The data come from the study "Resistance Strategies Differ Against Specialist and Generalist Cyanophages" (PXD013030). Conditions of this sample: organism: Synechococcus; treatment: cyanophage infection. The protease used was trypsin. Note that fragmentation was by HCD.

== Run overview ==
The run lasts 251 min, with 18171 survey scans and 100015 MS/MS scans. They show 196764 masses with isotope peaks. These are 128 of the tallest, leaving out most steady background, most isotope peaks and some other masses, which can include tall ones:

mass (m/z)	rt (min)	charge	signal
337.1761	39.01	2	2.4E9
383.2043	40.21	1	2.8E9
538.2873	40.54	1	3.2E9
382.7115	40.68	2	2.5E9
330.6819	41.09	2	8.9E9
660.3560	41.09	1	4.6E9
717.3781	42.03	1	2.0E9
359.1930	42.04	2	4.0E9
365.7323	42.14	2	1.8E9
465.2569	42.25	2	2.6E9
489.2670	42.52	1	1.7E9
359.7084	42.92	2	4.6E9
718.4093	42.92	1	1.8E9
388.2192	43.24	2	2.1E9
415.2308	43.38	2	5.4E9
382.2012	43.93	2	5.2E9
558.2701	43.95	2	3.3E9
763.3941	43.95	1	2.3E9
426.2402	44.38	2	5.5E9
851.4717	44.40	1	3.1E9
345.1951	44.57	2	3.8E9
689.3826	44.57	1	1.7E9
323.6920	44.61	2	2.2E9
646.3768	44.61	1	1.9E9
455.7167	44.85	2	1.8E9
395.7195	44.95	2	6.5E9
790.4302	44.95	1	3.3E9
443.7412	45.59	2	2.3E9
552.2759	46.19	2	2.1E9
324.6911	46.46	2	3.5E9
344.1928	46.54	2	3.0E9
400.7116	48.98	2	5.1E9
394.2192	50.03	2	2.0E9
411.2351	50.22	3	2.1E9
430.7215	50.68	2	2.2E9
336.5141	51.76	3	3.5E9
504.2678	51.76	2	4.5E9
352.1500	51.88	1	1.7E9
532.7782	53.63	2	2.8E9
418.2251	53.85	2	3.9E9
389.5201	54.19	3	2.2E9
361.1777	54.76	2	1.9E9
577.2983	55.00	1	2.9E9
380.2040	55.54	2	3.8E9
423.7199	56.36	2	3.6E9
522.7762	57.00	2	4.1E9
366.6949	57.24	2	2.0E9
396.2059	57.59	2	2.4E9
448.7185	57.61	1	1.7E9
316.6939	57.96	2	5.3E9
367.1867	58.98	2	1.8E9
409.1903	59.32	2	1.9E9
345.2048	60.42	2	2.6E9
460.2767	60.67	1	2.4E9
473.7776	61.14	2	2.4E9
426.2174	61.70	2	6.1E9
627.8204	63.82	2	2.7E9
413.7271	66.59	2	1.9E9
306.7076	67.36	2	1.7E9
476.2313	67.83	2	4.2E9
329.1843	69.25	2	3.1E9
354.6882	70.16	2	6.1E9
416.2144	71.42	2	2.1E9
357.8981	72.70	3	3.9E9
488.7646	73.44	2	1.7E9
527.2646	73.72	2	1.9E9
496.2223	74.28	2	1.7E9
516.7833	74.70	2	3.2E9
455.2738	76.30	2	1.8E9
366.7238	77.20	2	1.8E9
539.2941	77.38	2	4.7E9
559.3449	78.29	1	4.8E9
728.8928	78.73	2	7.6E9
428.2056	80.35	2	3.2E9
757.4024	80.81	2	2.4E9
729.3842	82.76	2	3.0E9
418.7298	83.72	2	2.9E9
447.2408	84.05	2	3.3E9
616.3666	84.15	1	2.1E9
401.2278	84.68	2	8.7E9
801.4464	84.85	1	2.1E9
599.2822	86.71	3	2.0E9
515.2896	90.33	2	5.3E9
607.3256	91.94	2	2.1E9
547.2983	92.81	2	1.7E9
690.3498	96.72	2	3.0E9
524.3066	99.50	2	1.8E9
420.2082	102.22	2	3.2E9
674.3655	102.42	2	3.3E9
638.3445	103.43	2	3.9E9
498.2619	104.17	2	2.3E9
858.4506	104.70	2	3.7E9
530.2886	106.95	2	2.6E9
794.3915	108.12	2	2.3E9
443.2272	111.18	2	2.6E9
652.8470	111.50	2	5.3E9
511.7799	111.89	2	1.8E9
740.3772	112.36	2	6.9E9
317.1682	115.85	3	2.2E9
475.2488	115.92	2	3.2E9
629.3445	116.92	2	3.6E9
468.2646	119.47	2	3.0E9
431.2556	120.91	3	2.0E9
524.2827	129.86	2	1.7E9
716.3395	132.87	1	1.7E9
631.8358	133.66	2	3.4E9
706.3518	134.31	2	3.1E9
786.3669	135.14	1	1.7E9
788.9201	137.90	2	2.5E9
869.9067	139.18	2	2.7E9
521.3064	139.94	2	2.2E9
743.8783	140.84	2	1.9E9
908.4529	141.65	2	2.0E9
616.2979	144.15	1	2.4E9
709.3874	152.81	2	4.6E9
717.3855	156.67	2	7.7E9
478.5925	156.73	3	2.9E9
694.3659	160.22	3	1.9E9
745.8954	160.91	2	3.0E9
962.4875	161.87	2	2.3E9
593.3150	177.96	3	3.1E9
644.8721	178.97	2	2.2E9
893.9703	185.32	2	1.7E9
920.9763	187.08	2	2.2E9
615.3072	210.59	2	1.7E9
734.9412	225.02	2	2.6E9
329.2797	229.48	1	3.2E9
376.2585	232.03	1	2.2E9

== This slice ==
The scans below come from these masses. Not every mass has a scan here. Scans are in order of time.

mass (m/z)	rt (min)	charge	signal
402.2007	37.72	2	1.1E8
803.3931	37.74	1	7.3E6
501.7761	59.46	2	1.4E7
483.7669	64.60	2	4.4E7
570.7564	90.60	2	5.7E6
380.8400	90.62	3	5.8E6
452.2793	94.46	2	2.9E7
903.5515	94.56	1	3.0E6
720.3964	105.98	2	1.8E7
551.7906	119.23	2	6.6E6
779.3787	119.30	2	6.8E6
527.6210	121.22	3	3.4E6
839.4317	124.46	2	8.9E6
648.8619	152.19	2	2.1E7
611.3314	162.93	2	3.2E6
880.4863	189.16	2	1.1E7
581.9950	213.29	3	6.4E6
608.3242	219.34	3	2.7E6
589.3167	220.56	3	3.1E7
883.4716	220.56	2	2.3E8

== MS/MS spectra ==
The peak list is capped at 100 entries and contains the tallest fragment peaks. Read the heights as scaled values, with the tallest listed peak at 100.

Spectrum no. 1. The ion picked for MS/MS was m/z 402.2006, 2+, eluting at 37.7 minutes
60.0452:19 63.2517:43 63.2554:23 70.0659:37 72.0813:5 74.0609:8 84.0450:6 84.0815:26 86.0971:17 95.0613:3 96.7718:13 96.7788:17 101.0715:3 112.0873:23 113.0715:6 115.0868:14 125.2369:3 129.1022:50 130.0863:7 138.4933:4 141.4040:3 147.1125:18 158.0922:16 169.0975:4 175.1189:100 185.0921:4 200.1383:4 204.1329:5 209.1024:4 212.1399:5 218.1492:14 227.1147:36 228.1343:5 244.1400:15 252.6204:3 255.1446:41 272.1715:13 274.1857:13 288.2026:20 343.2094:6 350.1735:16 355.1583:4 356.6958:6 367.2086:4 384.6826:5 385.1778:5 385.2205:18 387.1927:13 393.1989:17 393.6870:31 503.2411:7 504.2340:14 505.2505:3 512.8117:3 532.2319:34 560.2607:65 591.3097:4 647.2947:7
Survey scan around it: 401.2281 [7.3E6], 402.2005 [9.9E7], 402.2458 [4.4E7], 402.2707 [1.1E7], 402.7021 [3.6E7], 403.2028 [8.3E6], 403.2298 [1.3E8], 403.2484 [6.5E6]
Best match: SRGC(cam)APR
Probability: 98%
Ions assigned:
y1: 175.12
y2: 272.17
y3: 343.21
y4: 503.24
y5: 560.26
b2: 244.14
b5: 532.23
y1-NH3: 158.09
y2-NH3: 255.14
y6-NH3(2+): 350.17
b2-NH3: 227.11
a1: 60.05
a5: 504.23
parent-H2O(2+): 393.20
parent-NH3(2+): 393.69
AP internal: 169.10
imm P: 70.07
imm R-NH3: 112.09

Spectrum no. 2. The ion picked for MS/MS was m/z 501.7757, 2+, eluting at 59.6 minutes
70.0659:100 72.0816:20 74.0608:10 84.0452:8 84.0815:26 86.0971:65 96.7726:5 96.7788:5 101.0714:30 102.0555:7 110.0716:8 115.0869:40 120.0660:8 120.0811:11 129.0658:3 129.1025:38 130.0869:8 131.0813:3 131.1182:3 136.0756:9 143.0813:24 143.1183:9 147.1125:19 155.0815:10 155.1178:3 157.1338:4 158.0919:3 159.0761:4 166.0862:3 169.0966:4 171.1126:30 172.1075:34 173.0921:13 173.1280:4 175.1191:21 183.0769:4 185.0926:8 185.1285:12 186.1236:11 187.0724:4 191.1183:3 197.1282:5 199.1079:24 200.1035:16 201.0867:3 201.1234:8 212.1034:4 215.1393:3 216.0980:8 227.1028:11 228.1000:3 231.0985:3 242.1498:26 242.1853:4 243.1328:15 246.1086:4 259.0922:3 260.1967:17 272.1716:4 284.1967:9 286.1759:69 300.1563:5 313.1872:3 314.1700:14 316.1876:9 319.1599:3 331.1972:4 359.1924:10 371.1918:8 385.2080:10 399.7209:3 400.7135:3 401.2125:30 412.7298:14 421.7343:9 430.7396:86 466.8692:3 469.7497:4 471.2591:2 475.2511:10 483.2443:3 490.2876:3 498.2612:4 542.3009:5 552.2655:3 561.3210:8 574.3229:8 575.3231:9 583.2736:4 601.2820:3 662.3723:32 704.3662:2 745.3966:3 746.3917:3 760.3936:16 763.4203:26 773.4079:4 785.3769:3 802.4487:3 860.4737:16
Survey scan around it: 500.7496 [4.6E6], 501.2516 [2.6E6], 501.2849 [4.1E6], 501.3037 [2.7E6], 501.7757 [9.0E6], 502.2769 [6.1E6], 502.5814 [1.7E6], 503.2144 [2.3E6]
Best match: AAPTTATELK
Probability: 99%
Ions assigned:
y1: 147.11
y2: 260.20
y4: 490.29
y5: 561.32
y6: 662.37
y7: 763.42
y8: 860.47
y8(2+): 430.74
b2: 143.08
y1-H2O: 129.10
y1-NH3: 130.09
y2-H2O: 242.19
y7-NH3: 746.39
y8-H2O(2+): 421.73
a2: 115.09
PTT internal: 300.16
APTT internal: 371.19
PTTATE internal: 601.28
imm P: 70.07
imm T: 74.06
imm E-H2O: 84.05
imm K-NH3: 84.08
imm L/I: 86.10
imm E: 102.06

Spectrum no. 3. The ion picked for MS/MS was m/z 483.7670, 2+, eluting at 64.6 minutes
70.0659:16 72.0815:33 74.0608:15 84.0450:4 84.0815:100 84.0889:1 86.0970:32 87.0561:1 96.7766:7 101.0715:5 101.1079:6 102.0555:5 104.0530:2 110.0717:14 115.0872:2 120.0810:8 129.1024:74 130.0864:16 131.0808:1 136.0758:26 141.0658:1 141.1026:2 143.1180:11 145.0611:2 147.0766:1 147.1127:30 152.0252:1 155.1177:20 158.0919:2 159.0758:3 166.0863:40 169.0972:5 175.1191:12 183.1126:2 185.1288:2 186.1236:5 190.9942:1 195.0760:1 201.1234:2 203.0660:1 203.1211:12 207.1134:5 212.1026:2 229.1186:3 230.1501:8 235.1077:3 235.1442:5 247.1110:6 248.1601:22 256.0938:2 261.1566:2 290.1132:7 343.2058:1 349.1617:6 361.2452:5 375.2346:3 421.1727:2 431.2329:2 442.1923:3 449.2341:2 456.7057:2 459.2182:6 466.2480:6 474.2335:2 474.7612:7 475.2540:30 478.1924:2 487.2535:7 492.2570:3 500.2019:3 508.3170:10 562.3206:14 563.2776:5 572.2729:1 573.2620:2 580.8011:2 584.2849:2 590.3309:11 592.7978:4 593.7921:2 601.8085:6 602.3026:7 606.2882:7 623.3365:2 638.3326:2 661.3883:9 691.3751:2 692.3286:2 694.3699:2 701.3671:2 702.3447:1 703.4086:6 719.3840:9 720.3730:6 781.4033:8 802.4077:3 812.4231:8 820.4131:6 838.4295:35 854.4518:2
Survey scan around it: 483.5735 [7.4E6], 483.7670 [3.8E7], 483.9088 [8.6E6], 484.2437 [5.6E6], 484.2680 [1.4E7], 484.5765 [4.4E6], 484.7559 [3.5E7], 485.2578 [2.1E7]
Best match: KGSADFLTK
Probability: 99%
Ions assigned:
y1: 147.11
y2: 248.16
y3: 361.25
y4: 508.32
y5: 623.34
y6: 694.37
y7: 781.40
y8: 838.43
b2: 186.12
b5: 459.22
b6: 606.29
b7: 719.38
b8: 820.41
y1-H2O: 129.10
y1-NH3: 130.09
y2-H2O: 230.15
b2-NH3: 169.10
b5-NH3: 442.19
b7-H2O: 701.37
b7-NH3: 702.34
b8-H2O: 802.41
a1: 101.11
a7: 691.38
parent-H2O(2+): 474.76
parent-NH3(2+): 475.25
SADF internal: 421.17
imm T: 74.06
imm K-NH3: 84.08
imm L/I: 86.10
imm F: 120.08

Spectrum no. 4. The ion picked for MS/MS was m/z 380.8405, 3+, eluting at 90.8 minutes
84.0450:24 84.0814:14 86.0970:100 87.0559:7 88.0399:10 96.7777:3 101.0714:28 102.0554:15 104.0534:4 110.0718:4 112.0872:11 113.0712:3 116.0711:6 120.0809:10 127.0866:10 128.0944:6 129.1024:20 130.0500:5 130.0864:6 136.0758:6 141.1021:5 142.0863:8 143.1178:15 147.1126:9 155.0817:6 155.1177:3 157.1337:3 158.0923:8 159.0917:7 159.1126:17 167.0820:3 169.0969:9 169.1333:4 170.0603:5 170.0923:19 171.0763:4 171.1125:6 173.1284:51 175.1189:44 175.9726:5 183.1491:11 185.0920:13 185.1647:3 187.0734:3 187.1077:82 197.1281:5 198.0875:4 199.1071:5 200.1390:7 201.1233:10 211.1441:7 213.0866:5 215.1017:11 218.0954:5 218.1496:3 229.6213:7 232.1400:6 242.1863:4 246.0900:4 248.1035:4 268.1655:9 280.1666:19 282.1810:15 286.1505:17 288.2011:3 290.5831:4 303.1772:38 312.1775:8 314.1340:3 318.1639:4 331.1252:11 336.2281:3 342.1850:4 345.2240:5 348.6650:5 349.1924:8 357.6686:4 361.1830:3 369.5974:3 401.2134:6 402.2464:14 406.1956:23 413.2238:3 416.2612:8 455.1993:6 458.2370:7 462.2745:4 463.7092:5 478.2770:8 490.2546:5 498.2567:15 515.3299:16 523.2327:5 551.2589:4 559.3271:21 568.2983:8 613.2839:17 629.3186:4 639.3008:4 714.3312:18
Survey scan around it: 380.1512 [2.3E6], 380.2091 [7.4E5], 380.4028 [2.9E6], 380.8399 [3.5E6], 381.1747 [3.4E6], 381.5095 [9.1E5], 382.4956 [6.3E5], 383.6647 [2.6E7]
Best match: DVDPTDWHR
Probability: 99%
Ions assigned:
y1: 175.12
y2: 312.18
y3: 498.26
y4: 613.28
y5: 714.33
y5(2+): 357.67
y6(2+): 406.20
y7(2+): 463.71
b2: 215.10
y1-NH3: 158.09
y5-H2O(2+): 348.67
y7-NH3(2+): 455.20
a1: 88.04
a2: 187.11
DPT internal: 314.13
imm H: 110.07
imm R-NH3: 112.09
imm W: 159.09

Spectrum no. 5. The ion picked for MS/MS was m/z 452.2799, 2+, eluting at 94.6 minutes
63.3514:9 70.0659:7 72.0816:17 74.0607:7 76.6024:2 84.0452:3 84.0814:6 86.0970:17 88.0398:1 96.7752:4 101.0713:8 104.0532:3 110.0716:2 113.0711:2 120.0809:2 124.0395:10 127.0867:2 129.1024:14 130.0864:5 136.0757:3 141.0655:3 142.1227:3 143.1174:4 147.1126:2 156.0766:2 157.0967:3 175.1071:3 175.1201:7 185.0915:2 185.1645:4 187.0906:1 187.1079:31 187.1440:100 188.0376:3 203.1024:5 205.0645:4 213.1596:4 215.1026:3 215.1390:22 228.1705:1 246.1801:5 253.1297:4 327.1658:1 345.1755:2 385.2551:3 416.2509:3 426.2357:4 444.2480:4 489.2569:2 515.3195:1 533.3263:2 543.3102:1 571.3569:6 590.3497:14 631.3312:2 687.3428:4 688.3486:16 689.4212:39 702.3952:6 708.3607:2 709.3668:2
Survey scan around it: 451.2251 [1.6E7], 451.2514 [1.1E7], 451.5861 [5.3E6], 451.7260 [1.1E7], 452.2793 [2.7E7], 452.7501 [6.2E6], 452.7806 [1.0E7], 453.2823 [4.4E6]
Best match: TIVGSSLVK
Probability: 98%
Ions assigned:
y1: 147.11
y2: 246.18
y5: 533.33
y6: 590.35
y7: 689.42
b2: 215.14
y1-H2O: 129.10
y1-NH3: 130.09
y2-H2O: 228.17
y5-H2O: 515.32
a1: 74.06
a2: 187.14
VG internal: 157.10
IV-CO internal: 185.16
IV internal: 213.16
GSSL internal: 345.18
imm V: 72.08
imm K-NH3: 84.08
imm L/I: 86.10

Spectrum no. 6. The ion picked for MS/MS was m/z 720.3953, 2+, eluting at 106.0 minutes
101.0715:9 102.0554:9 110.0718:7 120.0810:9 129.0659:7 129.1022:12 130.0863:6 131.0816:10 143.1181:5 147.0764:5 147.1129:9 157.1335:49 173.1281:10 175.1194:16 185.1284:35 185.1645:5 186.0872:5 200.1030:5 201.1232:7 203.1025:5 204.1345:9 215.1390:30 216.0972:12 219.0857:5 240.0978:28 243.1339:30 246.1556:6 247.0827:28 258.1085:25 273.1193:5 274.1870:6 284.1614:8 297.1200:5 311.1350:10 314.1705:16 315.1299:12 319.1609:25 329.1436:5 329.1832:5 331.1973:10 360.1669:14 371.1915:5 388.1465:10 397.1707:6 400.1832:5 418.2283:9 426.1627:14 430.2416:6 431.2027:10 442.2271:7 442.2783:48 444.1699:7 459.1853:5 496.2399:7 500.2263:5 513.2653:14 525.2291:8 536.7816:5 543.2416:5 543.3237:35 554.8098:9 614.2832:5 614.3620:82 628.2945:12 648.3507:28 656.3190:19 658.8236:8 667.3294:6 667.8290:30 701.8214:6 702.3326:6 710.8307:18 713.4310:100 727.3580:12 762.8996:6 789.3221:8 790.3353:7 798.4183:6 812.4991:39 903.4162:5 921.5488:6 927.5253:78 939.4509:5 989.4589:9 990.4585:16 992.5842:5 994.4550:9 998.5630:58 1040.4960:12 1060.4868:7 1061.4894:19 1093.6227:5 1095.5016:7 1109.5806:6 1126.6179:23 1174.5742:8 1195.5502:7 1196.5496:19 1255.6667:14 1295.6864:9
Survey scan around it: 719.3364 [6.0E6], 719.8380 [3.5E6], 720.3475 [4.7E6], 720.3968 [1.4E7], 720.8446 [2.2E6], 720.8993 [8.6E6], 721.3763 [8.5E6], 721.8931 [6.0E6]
Best match: AIEQADVVATPVAR
Probability: 99%
Ions assigned:
y1: 175.12
y2: 246.16
y4: 442.28
y5: 543.32
y6: 614.36
y7: 713.43
y8: 812.50
y9: 927.53
y10: 998.56
y11: 1126.62
y12: 1255.67
b2: 185.13
b3: 314.17
b4: 442.23
b5: 513.27
b6: 628.29
b7: 727.36
y11-H2O(2+): 554.81
b5-NH3: 496.24
a2: 157.13
QA internal: 200.10
IE-CO internal: 215.14
EQ-H2O internal: 240.10
IE internal: 243.13
EQ internal: 258.11
EQA-H2O internal: 311.14
QAD internal: 315.13
EQA internal: 329.14
IEQ internal: 371.19
EQAD internal: 444.17
imm Q: 101.07
imm E: 102.06

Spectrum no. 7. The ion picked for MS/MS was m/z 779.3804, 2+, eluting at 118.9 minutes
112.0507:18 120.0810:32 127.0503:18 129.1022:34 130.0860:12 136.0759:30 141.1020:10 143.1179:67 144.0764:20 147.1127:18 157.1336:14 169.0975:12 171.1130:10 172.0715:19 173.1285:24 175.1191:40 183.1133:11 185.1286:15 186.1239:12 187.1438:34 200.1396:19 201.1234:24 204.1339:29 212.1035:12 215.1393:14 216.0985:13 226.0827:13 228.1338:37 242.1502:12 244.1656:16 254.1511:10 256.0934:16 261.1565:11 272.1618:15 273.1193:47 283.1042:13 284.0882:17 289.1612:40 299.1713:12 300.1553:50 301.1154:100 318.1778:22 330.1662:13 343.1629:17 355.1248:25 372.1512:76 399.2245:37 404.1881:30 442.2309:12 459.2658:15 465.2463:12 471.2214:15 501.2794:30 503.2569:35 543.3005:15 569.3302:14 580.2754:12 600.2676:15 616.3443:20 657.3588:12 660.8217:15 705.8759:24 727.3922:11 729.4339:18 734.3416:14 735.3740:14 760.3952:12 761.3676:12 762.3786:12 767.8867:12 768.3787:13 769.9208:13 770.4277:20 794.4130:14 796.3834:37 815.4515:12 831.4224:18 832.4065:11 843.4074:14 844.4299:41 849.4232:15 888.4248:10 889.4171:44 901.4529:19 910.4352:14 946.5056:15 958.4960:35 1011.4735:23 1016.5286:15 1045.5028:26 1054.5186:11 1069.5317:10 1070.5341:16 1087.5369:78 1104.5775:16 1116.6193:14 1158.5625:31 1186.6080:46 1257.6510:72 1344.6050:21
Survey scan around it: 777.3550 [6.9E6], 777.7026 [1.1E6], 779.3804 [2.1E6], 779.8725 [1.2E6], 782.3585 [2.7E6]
Best match: (cam)-NEAVENDLIVDNR
Probability: 80%
Alternative assignments: NE(cam)AVENDLIVDNR - 5%; something else - 15%
The site of the modification is ambiguous.
Ions assigned, assuming the first:
y1: 175.12
y2: 289.16
y3: 404.19
y4: 503.26
y5: 616.34
y6: 729.43
y8: 958.50
y9: 1087.54
y10: 1186.61
y11: 1257.65
b1: 172.07
b2: 301.12
b3: 372.15
b4: 471.22
b5: 600.27
y9-H2O: 1069.53
b2-H2O: 283.10
b2-NH3: 284.09
b3-NH3: 355.12
a1: 144.08
a2: 273.12
EAV internal: 300.16
VEN internal: 343.16
IVDN internal: 442.23

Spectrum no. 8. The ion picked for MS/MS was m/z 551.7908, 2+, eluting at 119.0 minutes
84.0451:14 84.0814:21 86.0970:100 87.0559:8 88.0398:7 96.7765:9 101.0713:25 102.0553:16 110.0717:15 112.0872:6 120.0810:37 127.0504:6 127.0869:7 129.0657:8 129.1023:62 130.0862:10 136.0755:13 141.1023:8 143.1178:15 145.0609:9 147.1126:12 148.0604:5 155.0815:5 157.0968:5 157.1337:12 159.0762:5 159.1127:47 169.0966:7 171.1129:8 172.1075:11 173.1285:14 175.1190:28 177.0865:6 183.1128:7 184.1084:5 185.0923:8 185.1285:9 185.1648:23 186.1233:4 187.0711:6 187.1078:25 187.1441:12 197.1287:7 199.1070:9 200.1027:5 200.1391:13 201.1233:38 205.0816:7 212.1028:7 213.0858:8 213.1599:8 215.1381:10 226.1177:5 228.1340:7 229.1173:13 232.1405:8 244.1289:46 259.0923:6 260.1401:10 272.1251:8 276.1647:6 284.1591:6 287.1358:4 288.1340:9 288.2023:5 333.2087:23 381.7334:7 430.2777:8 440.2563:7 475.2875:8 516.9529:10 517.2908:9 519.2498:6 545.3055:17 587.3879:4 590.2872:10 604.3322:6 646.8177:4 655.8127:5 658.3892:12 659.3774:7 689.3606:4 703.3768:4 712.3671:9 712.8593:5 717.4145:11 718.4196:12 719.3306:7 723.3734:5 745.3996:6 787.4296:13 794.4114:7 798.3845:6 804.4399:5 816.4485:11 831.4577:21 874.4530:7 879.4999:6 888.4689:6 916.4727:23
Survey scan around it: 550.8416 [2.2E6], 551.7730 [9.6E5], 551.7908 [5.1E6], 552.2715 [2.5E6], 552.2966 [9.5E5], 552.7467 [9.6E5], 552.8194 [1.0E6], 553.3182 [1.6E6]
Best match: SVEEIDAALR
Probability: 99%
Ions assigned:
y1: 175.12
y2: 288.20
y4: 430.28
y5: 545.31
y6: 658.39
y7: 787.43
y8: 916.47
b2: 187.11
b2-H2O: 169.10
a2: 159.11
imm E-H2O: 84.05
imm L/I: 86.10
imm D: 88.04
imm E: 102.06
imm R-NH3: 112.09

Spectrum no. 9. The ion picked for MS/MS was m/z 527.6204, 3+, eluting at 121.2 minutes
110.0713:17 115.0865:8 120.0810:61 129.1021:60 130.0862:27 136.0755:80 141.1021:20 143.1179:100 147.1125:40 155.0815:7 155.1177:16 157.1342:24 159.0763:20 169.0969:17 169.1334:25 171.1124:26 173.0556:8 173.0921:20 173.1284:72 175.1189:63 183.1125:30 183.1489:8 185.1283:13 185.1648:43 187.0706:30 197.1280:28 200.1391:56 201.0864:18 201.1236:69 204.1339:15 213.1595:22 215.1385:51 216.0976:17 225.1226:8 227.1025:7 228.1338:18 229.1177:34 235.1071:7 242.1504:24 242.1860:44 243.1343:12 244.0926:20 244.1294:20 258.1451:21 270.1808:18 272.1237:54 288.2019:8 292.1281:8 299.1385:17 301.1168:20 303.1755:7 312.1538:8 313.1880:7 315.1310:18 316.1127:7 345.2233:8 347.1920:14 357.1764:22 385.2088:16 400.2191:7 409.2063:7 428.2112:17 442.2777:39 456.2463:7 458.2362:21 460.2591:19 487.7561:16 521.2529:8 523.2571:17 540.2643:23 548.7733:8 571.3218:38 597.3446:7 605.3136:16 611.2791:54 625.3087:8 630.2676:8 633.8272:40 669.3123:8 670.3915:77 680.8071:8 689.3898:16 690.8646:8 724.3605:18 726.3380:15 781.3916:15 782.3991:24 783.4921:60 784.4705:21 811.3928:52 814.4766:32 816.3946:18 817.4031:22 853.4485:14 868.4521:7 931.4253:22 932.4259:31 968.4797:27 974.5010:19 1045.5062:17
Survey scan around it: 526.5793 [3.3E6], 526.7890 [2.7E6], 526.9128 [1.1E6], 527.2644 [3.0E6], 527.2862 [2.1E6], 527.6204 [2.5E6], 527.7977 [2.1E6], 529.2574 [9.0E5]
Best match: LSIGLQDNAHALAEK at M+1
Probability: 99%
Ions assigned:
y1: 147.11
y3: 347.19
y8: 853.45
y9: 968.48
y10(2+): 548.77
y11(2+): 605.31
y12(2+): 633.83
b2: 201.12
y1-H2O: 129.10
y1-NH3: 130.09
y2-H2O: 258.15
y10-NH3(2+): 540.26
y12-NH3(2+): 625.31
b2-H2O: 183.11
a2: 173.13
imm H: 110.07

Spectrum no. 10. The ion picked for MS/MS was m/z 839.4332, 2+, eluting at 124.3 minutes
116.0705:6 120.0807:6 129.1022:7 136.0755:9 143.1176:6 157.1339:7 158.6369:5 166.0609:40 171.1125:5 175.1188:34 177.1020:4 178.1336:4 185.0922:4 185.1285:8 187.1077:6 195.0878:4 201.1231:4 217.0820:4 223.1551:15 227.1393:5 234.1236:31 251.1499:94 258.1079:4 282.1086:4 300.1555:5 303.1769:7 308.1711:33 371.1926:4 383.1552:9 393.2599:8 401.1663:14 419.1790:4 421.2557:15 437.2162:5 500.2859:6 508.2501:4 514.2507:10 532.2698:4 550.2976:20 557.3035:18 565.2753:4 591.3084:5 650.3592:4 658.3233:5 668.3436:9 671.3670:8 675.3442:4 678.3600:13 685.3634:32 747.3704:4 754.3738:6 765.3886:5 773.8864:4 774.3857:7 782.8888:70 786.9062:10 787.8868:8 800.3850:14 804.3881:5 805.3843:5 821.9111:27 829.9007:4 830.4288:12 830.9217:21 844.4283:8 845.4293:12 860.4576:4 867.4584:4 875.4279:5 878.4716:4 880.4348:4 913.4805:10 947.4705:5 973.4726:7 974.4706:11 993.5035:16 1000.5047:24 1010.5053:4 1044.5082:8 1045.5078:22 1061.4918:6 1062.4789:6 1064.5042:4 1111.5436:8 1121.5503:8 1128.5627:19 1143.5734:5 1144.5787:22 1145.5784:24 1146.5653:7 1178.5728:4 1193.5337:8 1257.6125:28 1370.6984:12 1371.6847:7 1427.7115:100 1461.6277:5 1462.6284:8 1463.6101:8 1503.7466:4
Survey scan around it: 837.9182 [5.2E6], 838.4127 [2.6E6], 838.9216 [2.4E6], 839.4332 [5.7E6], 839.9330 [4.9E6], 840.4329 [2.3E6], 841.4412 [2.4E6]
Best match: IHGLEQSLDQGPLDR
Probability: 99%
Ions assigned:
y1: 175.12
y4: 500.29
y5: 557.30
y6: 685.36
y7: 800.39
y8: 913.48
y9: 1000.50
y10: 1128.56
y11: 1257.61
y12: 1370.70
y13: 1427.71
y14(2+): 782.89
b2: 251.15
b3: 308.17
b4: 421.26
b5: 550.30
b6: 678.36
b7: 765.39
b8: 878.47
b9: 993.50
b10: 1121.55
b11: 1178.57
b14: 1503.75
y10-NH3: 1111.54
y14-H2O(2+): 773.89
b8-H2O: 860.46
b13-NH3: 1371.68
a2: 223.16
a4: 393.26
a6: 650.36
parent-H2O(2+): 830.43
parent-NH3(2+): 830.92
GL-CO internal: 143.12
GL internal: 171.11
HG internal: 195.09
SL internal: 201.12
EQ internal: 258.11
GLE internal: 300.16
LEQ internal: 371.19
HGLE internal: 437.22
y14-H2O(2+) isotope: 774.39
Likely also present: DTTTIVAEGNEAAVGAR, 2+, precursor 837.92. Ions: b2 217.08, y3 303.18, b4 419.18, y9 844.43, y10 973.47, y11 1044.51, y12 1143.57

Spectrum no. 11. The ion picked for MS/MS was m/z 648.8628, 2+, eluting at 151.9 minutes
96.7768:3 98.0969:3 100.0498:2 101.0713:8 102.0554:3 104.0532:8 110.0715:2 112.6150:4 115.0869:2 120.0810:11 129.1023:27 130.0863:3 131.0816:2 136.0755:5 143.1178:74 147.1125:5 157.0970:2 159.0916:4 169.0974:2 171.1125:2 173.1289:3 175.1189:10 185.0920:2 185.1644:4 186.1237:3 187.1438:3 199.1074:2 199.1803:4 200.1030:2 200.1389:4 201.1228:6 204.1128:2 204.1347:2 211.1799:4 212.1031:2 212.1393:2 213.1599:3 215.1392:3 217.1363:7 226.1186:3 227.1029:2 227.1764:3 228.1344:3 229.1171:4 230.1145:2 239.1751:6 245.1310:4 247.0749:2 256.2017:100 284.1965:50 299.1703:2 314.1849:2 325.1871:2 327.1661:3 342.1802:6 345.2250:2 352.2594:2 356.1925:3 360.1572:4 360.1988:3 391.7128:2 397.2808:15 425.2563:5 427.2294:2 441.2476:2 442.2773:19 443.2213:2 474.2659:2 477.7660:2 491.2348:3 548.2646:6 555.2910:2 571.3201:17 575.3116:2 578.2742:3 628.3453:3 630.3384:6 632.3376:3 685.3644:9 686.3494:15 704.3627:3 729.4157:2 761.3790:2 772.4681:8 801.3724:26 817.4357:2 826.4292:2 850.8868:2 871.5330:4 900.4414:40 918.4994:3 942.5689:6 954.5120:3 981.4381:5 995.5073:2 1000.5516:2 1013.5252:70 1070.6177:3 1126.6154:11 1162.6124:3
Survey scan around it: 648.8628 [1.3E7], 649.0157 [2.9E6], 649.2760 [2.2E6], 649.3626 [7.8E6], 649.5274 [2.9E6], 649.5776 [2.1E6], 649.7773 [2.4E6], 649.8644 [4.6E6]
Best match: (cam)-LLLVDDEPGLR
Probability: 80%
Alternative assignments: something else - 20%
Ions assigned:
y1: 175.12
y3: 345.23
y4: 442.28
y5: 571.32
y6: 686.35
y7: 801.37
y8: 900.44
y9: 1013.53
y10: 1126.62
b1: 171.11
b2: 284.20
b3: 397.28
y9-H2O: 995.51
y10-NH3(2+): 555.29
a1: 143.12
a2: 256.20
LV-CO internal: 185.16
EP-CO internal: 199.11
LL-CO internal: 199.18
LV internal: 213.16
EP internal: 227.10
LL internal: 227.18
imm E: 102.06

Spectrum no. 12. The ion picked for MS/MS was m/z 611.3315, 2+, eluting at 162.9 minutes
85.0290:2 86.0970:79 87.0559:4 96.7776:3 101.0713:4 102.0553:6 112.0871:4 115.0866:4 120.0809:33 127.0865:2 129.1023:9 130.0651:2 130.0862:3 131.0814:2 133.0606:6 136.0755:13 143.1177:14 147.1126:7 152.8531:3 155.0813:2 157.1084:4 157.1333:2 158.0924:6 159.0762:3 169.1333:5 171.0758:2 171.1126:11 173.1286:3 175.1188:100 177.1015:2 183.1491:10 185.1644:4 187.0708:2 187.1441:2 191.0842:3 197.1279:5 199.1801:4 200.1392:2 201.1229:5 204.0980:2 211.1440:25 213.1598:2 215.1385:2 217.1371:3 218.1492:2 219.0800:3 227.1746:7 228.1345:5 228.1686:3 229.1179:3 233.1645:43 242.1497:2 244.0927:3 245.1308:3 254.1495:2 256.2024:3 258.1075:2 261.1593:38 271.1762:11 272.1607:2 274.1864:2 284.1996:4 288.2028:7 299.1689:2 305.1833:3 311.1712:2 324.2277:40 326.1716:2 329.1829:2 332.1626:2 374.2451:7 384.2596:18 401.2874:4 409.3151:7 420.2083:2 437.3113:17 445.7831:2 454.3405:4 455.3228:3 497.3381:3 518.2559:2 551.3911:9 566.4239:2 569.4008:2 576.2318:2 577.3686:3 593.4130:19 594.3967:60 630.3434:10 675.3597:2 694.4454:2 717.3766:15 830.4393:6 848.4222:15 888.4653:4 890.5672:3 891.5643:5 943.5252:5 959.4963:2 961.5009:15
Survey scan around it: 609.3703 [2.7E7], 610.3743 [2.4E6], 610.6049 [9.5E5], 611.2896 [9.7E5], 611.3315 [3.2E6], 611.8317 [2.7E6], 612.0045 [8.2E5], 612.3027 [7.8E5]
Best match: LFLMSPIDSAK
Probability: 99%
Ions assigned:
y1: 147.11
y2: 218.15
y3: 305.18
y4: 420.21
y6: 630.34
y7: 717.38
y8: 848.42
y9: 961.50
b2: 261.16
b3: 374.25
y1-H2O: 129.10
y1-NH3: 130.09
y2-H2O: 200.14
y2-NH3: 201.12
a2: 233.16
PID internal: 326.17
LMS internal: 332.16
imm L/I: 86.10
imm F: 120.08

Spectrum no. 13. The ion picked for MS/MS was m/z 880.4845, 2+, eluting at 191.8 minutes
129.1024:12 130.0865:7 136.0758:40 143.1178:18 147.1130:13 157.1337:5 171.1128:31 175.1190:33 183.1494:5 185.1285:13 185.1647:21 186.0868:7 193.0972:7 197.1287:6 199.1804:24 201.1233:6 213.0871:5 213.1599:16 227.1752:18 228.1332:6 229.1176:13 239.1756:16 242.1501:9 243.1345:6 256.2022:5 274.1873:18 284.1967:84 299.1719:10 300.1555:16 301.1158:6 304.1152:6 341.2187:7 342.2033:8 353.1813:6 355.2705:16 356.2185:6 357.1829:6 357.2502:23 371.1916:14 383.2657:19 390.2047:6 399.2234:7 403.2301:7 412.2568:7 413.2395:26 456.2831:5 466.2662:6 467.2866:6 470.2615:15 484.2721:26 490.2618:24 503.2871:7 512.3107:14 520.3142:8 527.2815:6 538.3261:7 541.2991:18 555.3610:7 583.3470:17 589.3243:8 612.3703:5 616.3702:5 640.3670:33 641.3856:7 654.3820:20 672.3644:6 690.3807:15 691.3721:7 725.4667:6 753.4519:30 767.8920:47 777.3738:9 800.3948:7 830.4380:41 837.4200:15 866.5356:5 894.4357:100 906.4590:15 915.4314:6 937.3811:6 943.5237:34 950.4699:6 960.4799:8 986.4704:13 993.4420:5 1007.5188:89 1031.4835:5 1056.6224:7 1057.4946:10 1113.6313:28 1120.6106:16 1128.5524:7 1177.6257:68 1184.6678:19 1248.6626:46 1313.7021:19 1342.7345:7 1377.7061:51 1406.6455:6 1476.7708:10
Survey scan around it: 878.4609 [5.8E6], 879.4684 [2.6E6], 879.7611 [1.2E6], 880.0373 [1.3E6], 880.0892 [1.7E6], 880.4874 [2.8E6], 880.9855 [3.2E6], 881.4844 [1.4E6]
Best match: VALVEAGIIGM(ox)TVSEVR
Probability: 99%
Ions assigned:
y1: 175.12
y2: 274.19
y3: 403.23
y4: 490.26
y6: 690.38
y7: 837.42
y8: 894.44
y9: 1007.52
y10: 1120.61
y11: 1177.63
y12: 1248.66
y13: 1377.71
y14: 1476.77
b2: 171.11
b3: 284.20
b4: 383.27
b5: 512.31
b6: 583.35
b7: 640.37
b8: 753.45
b9: 866.54
y6-H2O: 672.36
y8-CH4SO: 830.44
y9-CH4SO: 943.52
y11-CH4SO: 1113.63
y12-CH4SO: 1184.67
y13-CH4SO: 1313.70
a2: 143.12
a3: 256.20
a4: 355.27
a7: 612.37
AL-CO internal: 157.13
AL internal: 185.13
LV-CO internal: 185.16
II-CO internal: 199.18
TV internal: 201.12
LV internal: 213.16
II internal: 227.18
VE internal: 229.12
AGI internal: 242.15
VEA internal: 300.16
GIIG internal: 341.22
LVE internal: 342.20
EAGI internal: 371.19
ALVE internal: 413.24

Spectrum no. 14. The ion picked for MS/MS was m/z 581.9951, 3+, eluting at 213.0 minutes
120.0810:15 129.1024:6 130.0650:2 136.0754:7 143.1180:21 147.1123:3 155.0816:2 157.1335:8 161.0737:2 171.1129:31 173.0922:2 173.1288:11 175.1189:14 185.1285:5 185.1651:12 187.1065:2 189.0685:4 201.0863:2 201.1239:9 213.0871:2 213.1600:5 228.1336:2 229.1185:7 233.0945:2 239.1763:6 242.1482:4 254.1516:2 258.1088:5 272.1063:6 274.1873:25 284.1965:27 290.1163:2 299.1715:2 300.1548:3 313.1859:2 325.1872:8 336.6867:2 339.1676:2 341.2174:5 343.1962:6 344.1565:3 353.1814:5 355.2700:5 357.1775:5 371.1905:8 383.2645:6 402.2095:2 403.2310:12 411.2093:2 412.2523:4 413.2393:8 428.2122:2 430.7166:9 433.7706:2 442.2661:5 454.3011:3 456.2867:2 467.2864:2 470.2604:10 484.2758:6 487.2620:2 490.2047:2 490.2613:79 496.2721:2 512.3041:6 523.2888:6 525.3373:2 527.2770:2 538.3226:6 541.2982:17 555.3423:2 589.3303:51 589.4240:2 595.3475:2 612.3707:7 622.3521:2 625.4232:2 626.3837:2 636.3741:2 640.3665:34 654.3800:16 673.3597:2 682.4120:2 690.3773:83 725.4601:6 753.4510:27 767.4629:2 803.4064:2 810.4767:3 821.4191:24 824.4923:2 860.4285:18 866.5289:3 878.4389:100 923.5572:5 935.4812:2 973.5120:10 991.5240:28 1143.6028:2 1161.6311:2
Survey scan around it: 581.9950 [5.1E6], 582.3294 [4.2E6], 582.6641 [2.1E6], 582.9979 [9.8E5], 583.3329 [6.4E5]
Relative to scan 13, the neutral mass is about 15.99 Da lighter. Recurring here: scan 13's b7, b8, b9, y1, y2, y3, y4 and y6. Shifted by that mass: that scan's y7 to 821.42, y8 to 878.44, y9 to 991.52, y11 to 1161.63.
Best match: VALVEAGIIGMTVSEVR
Probability: 99%
Ions assigned:
y1: 175.12
y2: 274.19
y3: 403.23
y4: 490.26
y5: 589.33
y6: 690.38
y7: 821.42
y7(2+): 411.21
y8: 878.44
y9: 991.52
y11: 1161.63
b2: 171.11
b3: 284.20
b4: 383.26
b5: 512.30
b7: 640.37
b8: 753.45
b9: 866.53
b10: 923.56
y6-H2O(2+): 336.69
y7-H2O: 803.41
y7-H2O(2+): 402.21
y8-H2O: 860.43
y8-H2O(2+): 430.72
y9-H2O: 973.51
y9-H2O(2+): 487.26
b7-H2O: 622.35
a2: 143.12
a4: 355.27
a7: 612.37
a8: 725.46
AL-CO internal: 157.13
GM-CO internal: 161.07
EA-CO internal: 173.09
TV-CO internal: 173.13
AL internal: 185.13
LV-CO internal: 185.17
VS internal: 187.11
GM internal: 189.07
EA internal: 201.09
TV internal: 201.12
LV internal: 213.16
VE internal: 229.12
MT internal: 233.09
AGI internal: 242.15
EAG internal: 258.11
GMT-H2O internal: 272.11
GMT internal: 290.12
VEA internal: 300.15
GIIG internal: 341.22
VEAG internal: 357.18
EAGI internal: 371.19
ALVE internal: 413.24

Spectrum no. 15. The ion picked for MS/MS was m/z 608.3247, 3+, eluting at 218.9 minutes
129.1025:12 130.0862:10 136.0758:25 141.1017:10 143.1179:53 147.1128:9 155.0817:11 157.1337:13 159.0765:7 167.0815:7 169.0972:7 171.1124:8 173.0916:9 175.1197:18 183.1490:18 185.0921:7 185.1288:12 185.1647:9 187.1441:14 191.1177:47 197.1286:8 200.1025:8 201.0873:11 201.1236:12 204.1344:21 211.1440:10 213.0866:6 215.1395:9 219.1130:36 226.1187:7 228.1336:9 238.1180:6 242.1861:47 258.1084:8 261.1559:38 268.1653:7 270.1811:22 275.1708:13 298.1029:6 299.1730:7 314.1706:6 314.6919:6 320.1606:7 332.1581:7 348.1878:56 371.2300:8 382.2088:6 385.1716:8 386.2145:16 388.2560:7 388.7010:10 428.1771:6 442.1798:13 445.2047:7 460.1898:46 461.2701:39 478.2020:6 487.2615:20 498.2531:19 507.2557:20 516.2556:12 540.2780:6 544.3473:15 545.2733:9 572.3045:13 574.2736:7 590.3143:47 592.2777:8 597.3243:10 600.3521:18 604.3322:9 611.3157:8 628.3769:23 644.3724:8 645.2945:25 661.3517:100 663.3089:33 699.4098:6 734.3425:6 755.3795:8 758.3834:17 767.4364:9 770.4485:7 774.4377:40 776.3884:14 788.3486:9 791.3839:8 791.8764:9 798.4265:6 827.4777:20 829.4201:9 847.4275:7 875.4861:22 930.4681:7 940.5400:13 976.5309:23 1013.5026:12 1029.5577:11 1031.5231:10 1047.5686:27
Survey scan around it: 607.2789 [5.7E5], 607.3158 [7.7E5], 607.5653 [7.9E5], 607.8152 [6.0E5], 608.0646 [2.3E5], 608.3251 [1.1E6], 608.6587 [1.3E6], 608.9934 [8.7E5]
Best match: no peptide assigned

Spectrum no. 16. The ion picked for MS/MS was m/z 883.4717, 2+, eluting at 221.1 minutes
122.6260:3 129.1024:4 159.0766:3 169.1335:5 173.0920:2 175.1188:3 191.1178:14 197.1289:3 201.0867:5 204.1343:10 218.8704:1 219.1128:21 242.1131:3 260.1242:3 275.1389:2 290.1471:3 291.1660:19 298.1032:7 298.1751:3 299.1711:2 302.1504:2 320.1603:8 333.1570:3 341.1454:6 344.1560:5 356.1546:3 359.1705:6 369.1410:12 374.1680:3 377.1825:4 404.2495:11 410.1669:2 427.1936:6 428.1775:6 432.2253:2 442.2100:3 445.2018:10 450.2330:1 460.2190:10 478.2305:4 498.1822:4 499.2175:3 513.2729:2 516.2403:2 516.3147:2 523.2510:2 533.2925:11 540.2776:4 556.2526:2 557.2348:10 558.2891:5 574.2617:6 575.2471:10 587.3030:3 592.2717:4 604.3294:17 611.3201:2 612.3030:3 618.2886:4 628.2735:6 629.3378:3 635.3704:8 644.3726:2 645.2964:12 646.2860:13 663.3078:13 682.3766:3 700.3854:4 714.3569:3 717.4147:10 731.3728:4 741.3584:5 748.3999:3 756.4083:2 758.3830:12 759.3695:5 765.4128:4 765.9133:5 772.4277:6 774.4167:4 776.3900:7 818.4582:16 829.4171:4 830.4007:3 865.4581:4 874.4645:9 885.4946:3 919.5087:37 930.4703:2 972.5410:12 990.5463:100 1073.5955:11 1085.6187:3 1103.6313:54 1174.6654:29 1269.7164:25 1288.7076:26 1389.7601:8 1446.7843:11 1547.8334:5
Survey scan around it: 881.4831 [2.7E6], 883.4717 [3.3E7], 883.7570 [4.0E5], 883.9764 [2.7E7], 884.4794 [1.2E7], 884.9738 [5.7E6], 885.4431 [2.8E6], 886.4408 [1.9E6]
Best match: FATGTNAIATTLAELSGK
Probability: 99%
Ions assigned:
y2: 204.13
y3: 291.17
y4: 404.25
y5: 533.29
y6: 604.33
y7: 717.41
y8: 818.46
y9: 919.51
y10: 990.55
y11: 1103.63
y12: 1174.67
y13: 1288.71
y14: 1389.76
y15: 1446.78
y16: 1547.83
y16(2+): 774.42
b2: 219.11
b3: 320.16
b4: 377.18
b5: 478.23
b6: 592.27
b7: 663.31
b8: 776.39
y1-H2O: 129.10
y6-NH3: 587.30
y7-NH3: 700.39
y10-H2O: 972.54
y11-H2O: 1085.62
y16-H2O(2+): 765.41
b3-H2O: 302.15
b4-H2O: 359.17
b5-H2O: 460.22
b6-H2O: 574.26
b6-NH3: 575.25
b7-H2O: 645.30
b7-NH3: 646.29
b8-H2O: 758.38
b8-NH3: 759.37
b9-H2O: 829.42
b9-NH3: 830.40
b10-H2O: 930.47
a2: 191.12
a5: 450.23
a8: 748.40
parent-H2O(2+): 874.46
TG internal: 159.08
AT internal: 173.09
AE internal: 201.09
TGT-H2O internal: 242.11
TGT internal: 260.12
NAI internal: 299.17
GTNA internal: 344.16
TGTN internal: 374.17
y16-H2O(2+) isotope: 765.91

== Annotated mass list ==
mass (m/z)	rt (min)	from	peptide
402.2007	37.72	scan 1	SRGC(cam)APR
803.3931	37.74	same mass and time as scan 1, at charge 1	SRGC(cam)APR
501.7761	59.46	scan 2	AAPTTATELK
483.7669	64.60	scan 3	KGSADFLTK
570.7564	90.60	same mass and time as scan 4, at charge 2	DVDPTDWHR
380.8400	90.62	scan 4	DVDPTDWHR
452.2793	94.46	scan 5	TIVGSSLVK
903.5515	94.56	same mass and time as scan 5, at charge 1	TIVGSSLVK
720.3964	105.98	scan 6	AIEQADVVATPVAR
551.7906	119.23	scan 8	SVEEIDAALR
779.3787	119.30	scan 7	(cam)-NEAVENDLIVDNR (site uncertain)
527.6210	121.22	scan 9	LSIGLQDNAHALAEK at M+1
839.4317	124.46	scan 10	IHGLEQSLDQGPLDR
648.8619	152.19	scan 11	(cam)-LLLVDDEPGLR (uncertain)
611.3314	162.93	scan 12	LFLMSPIDSAK
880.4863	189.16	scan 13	VALVEAGIIGM(ox)TVSEVR
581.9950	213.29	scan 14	VALVEAGIIGMTVSEVR
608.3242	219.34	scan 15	unknown
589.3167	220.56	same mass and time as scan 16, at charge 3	FATGTNAIATTLAELSGK
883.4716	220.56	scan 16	FATGTNAIATTLAELSGK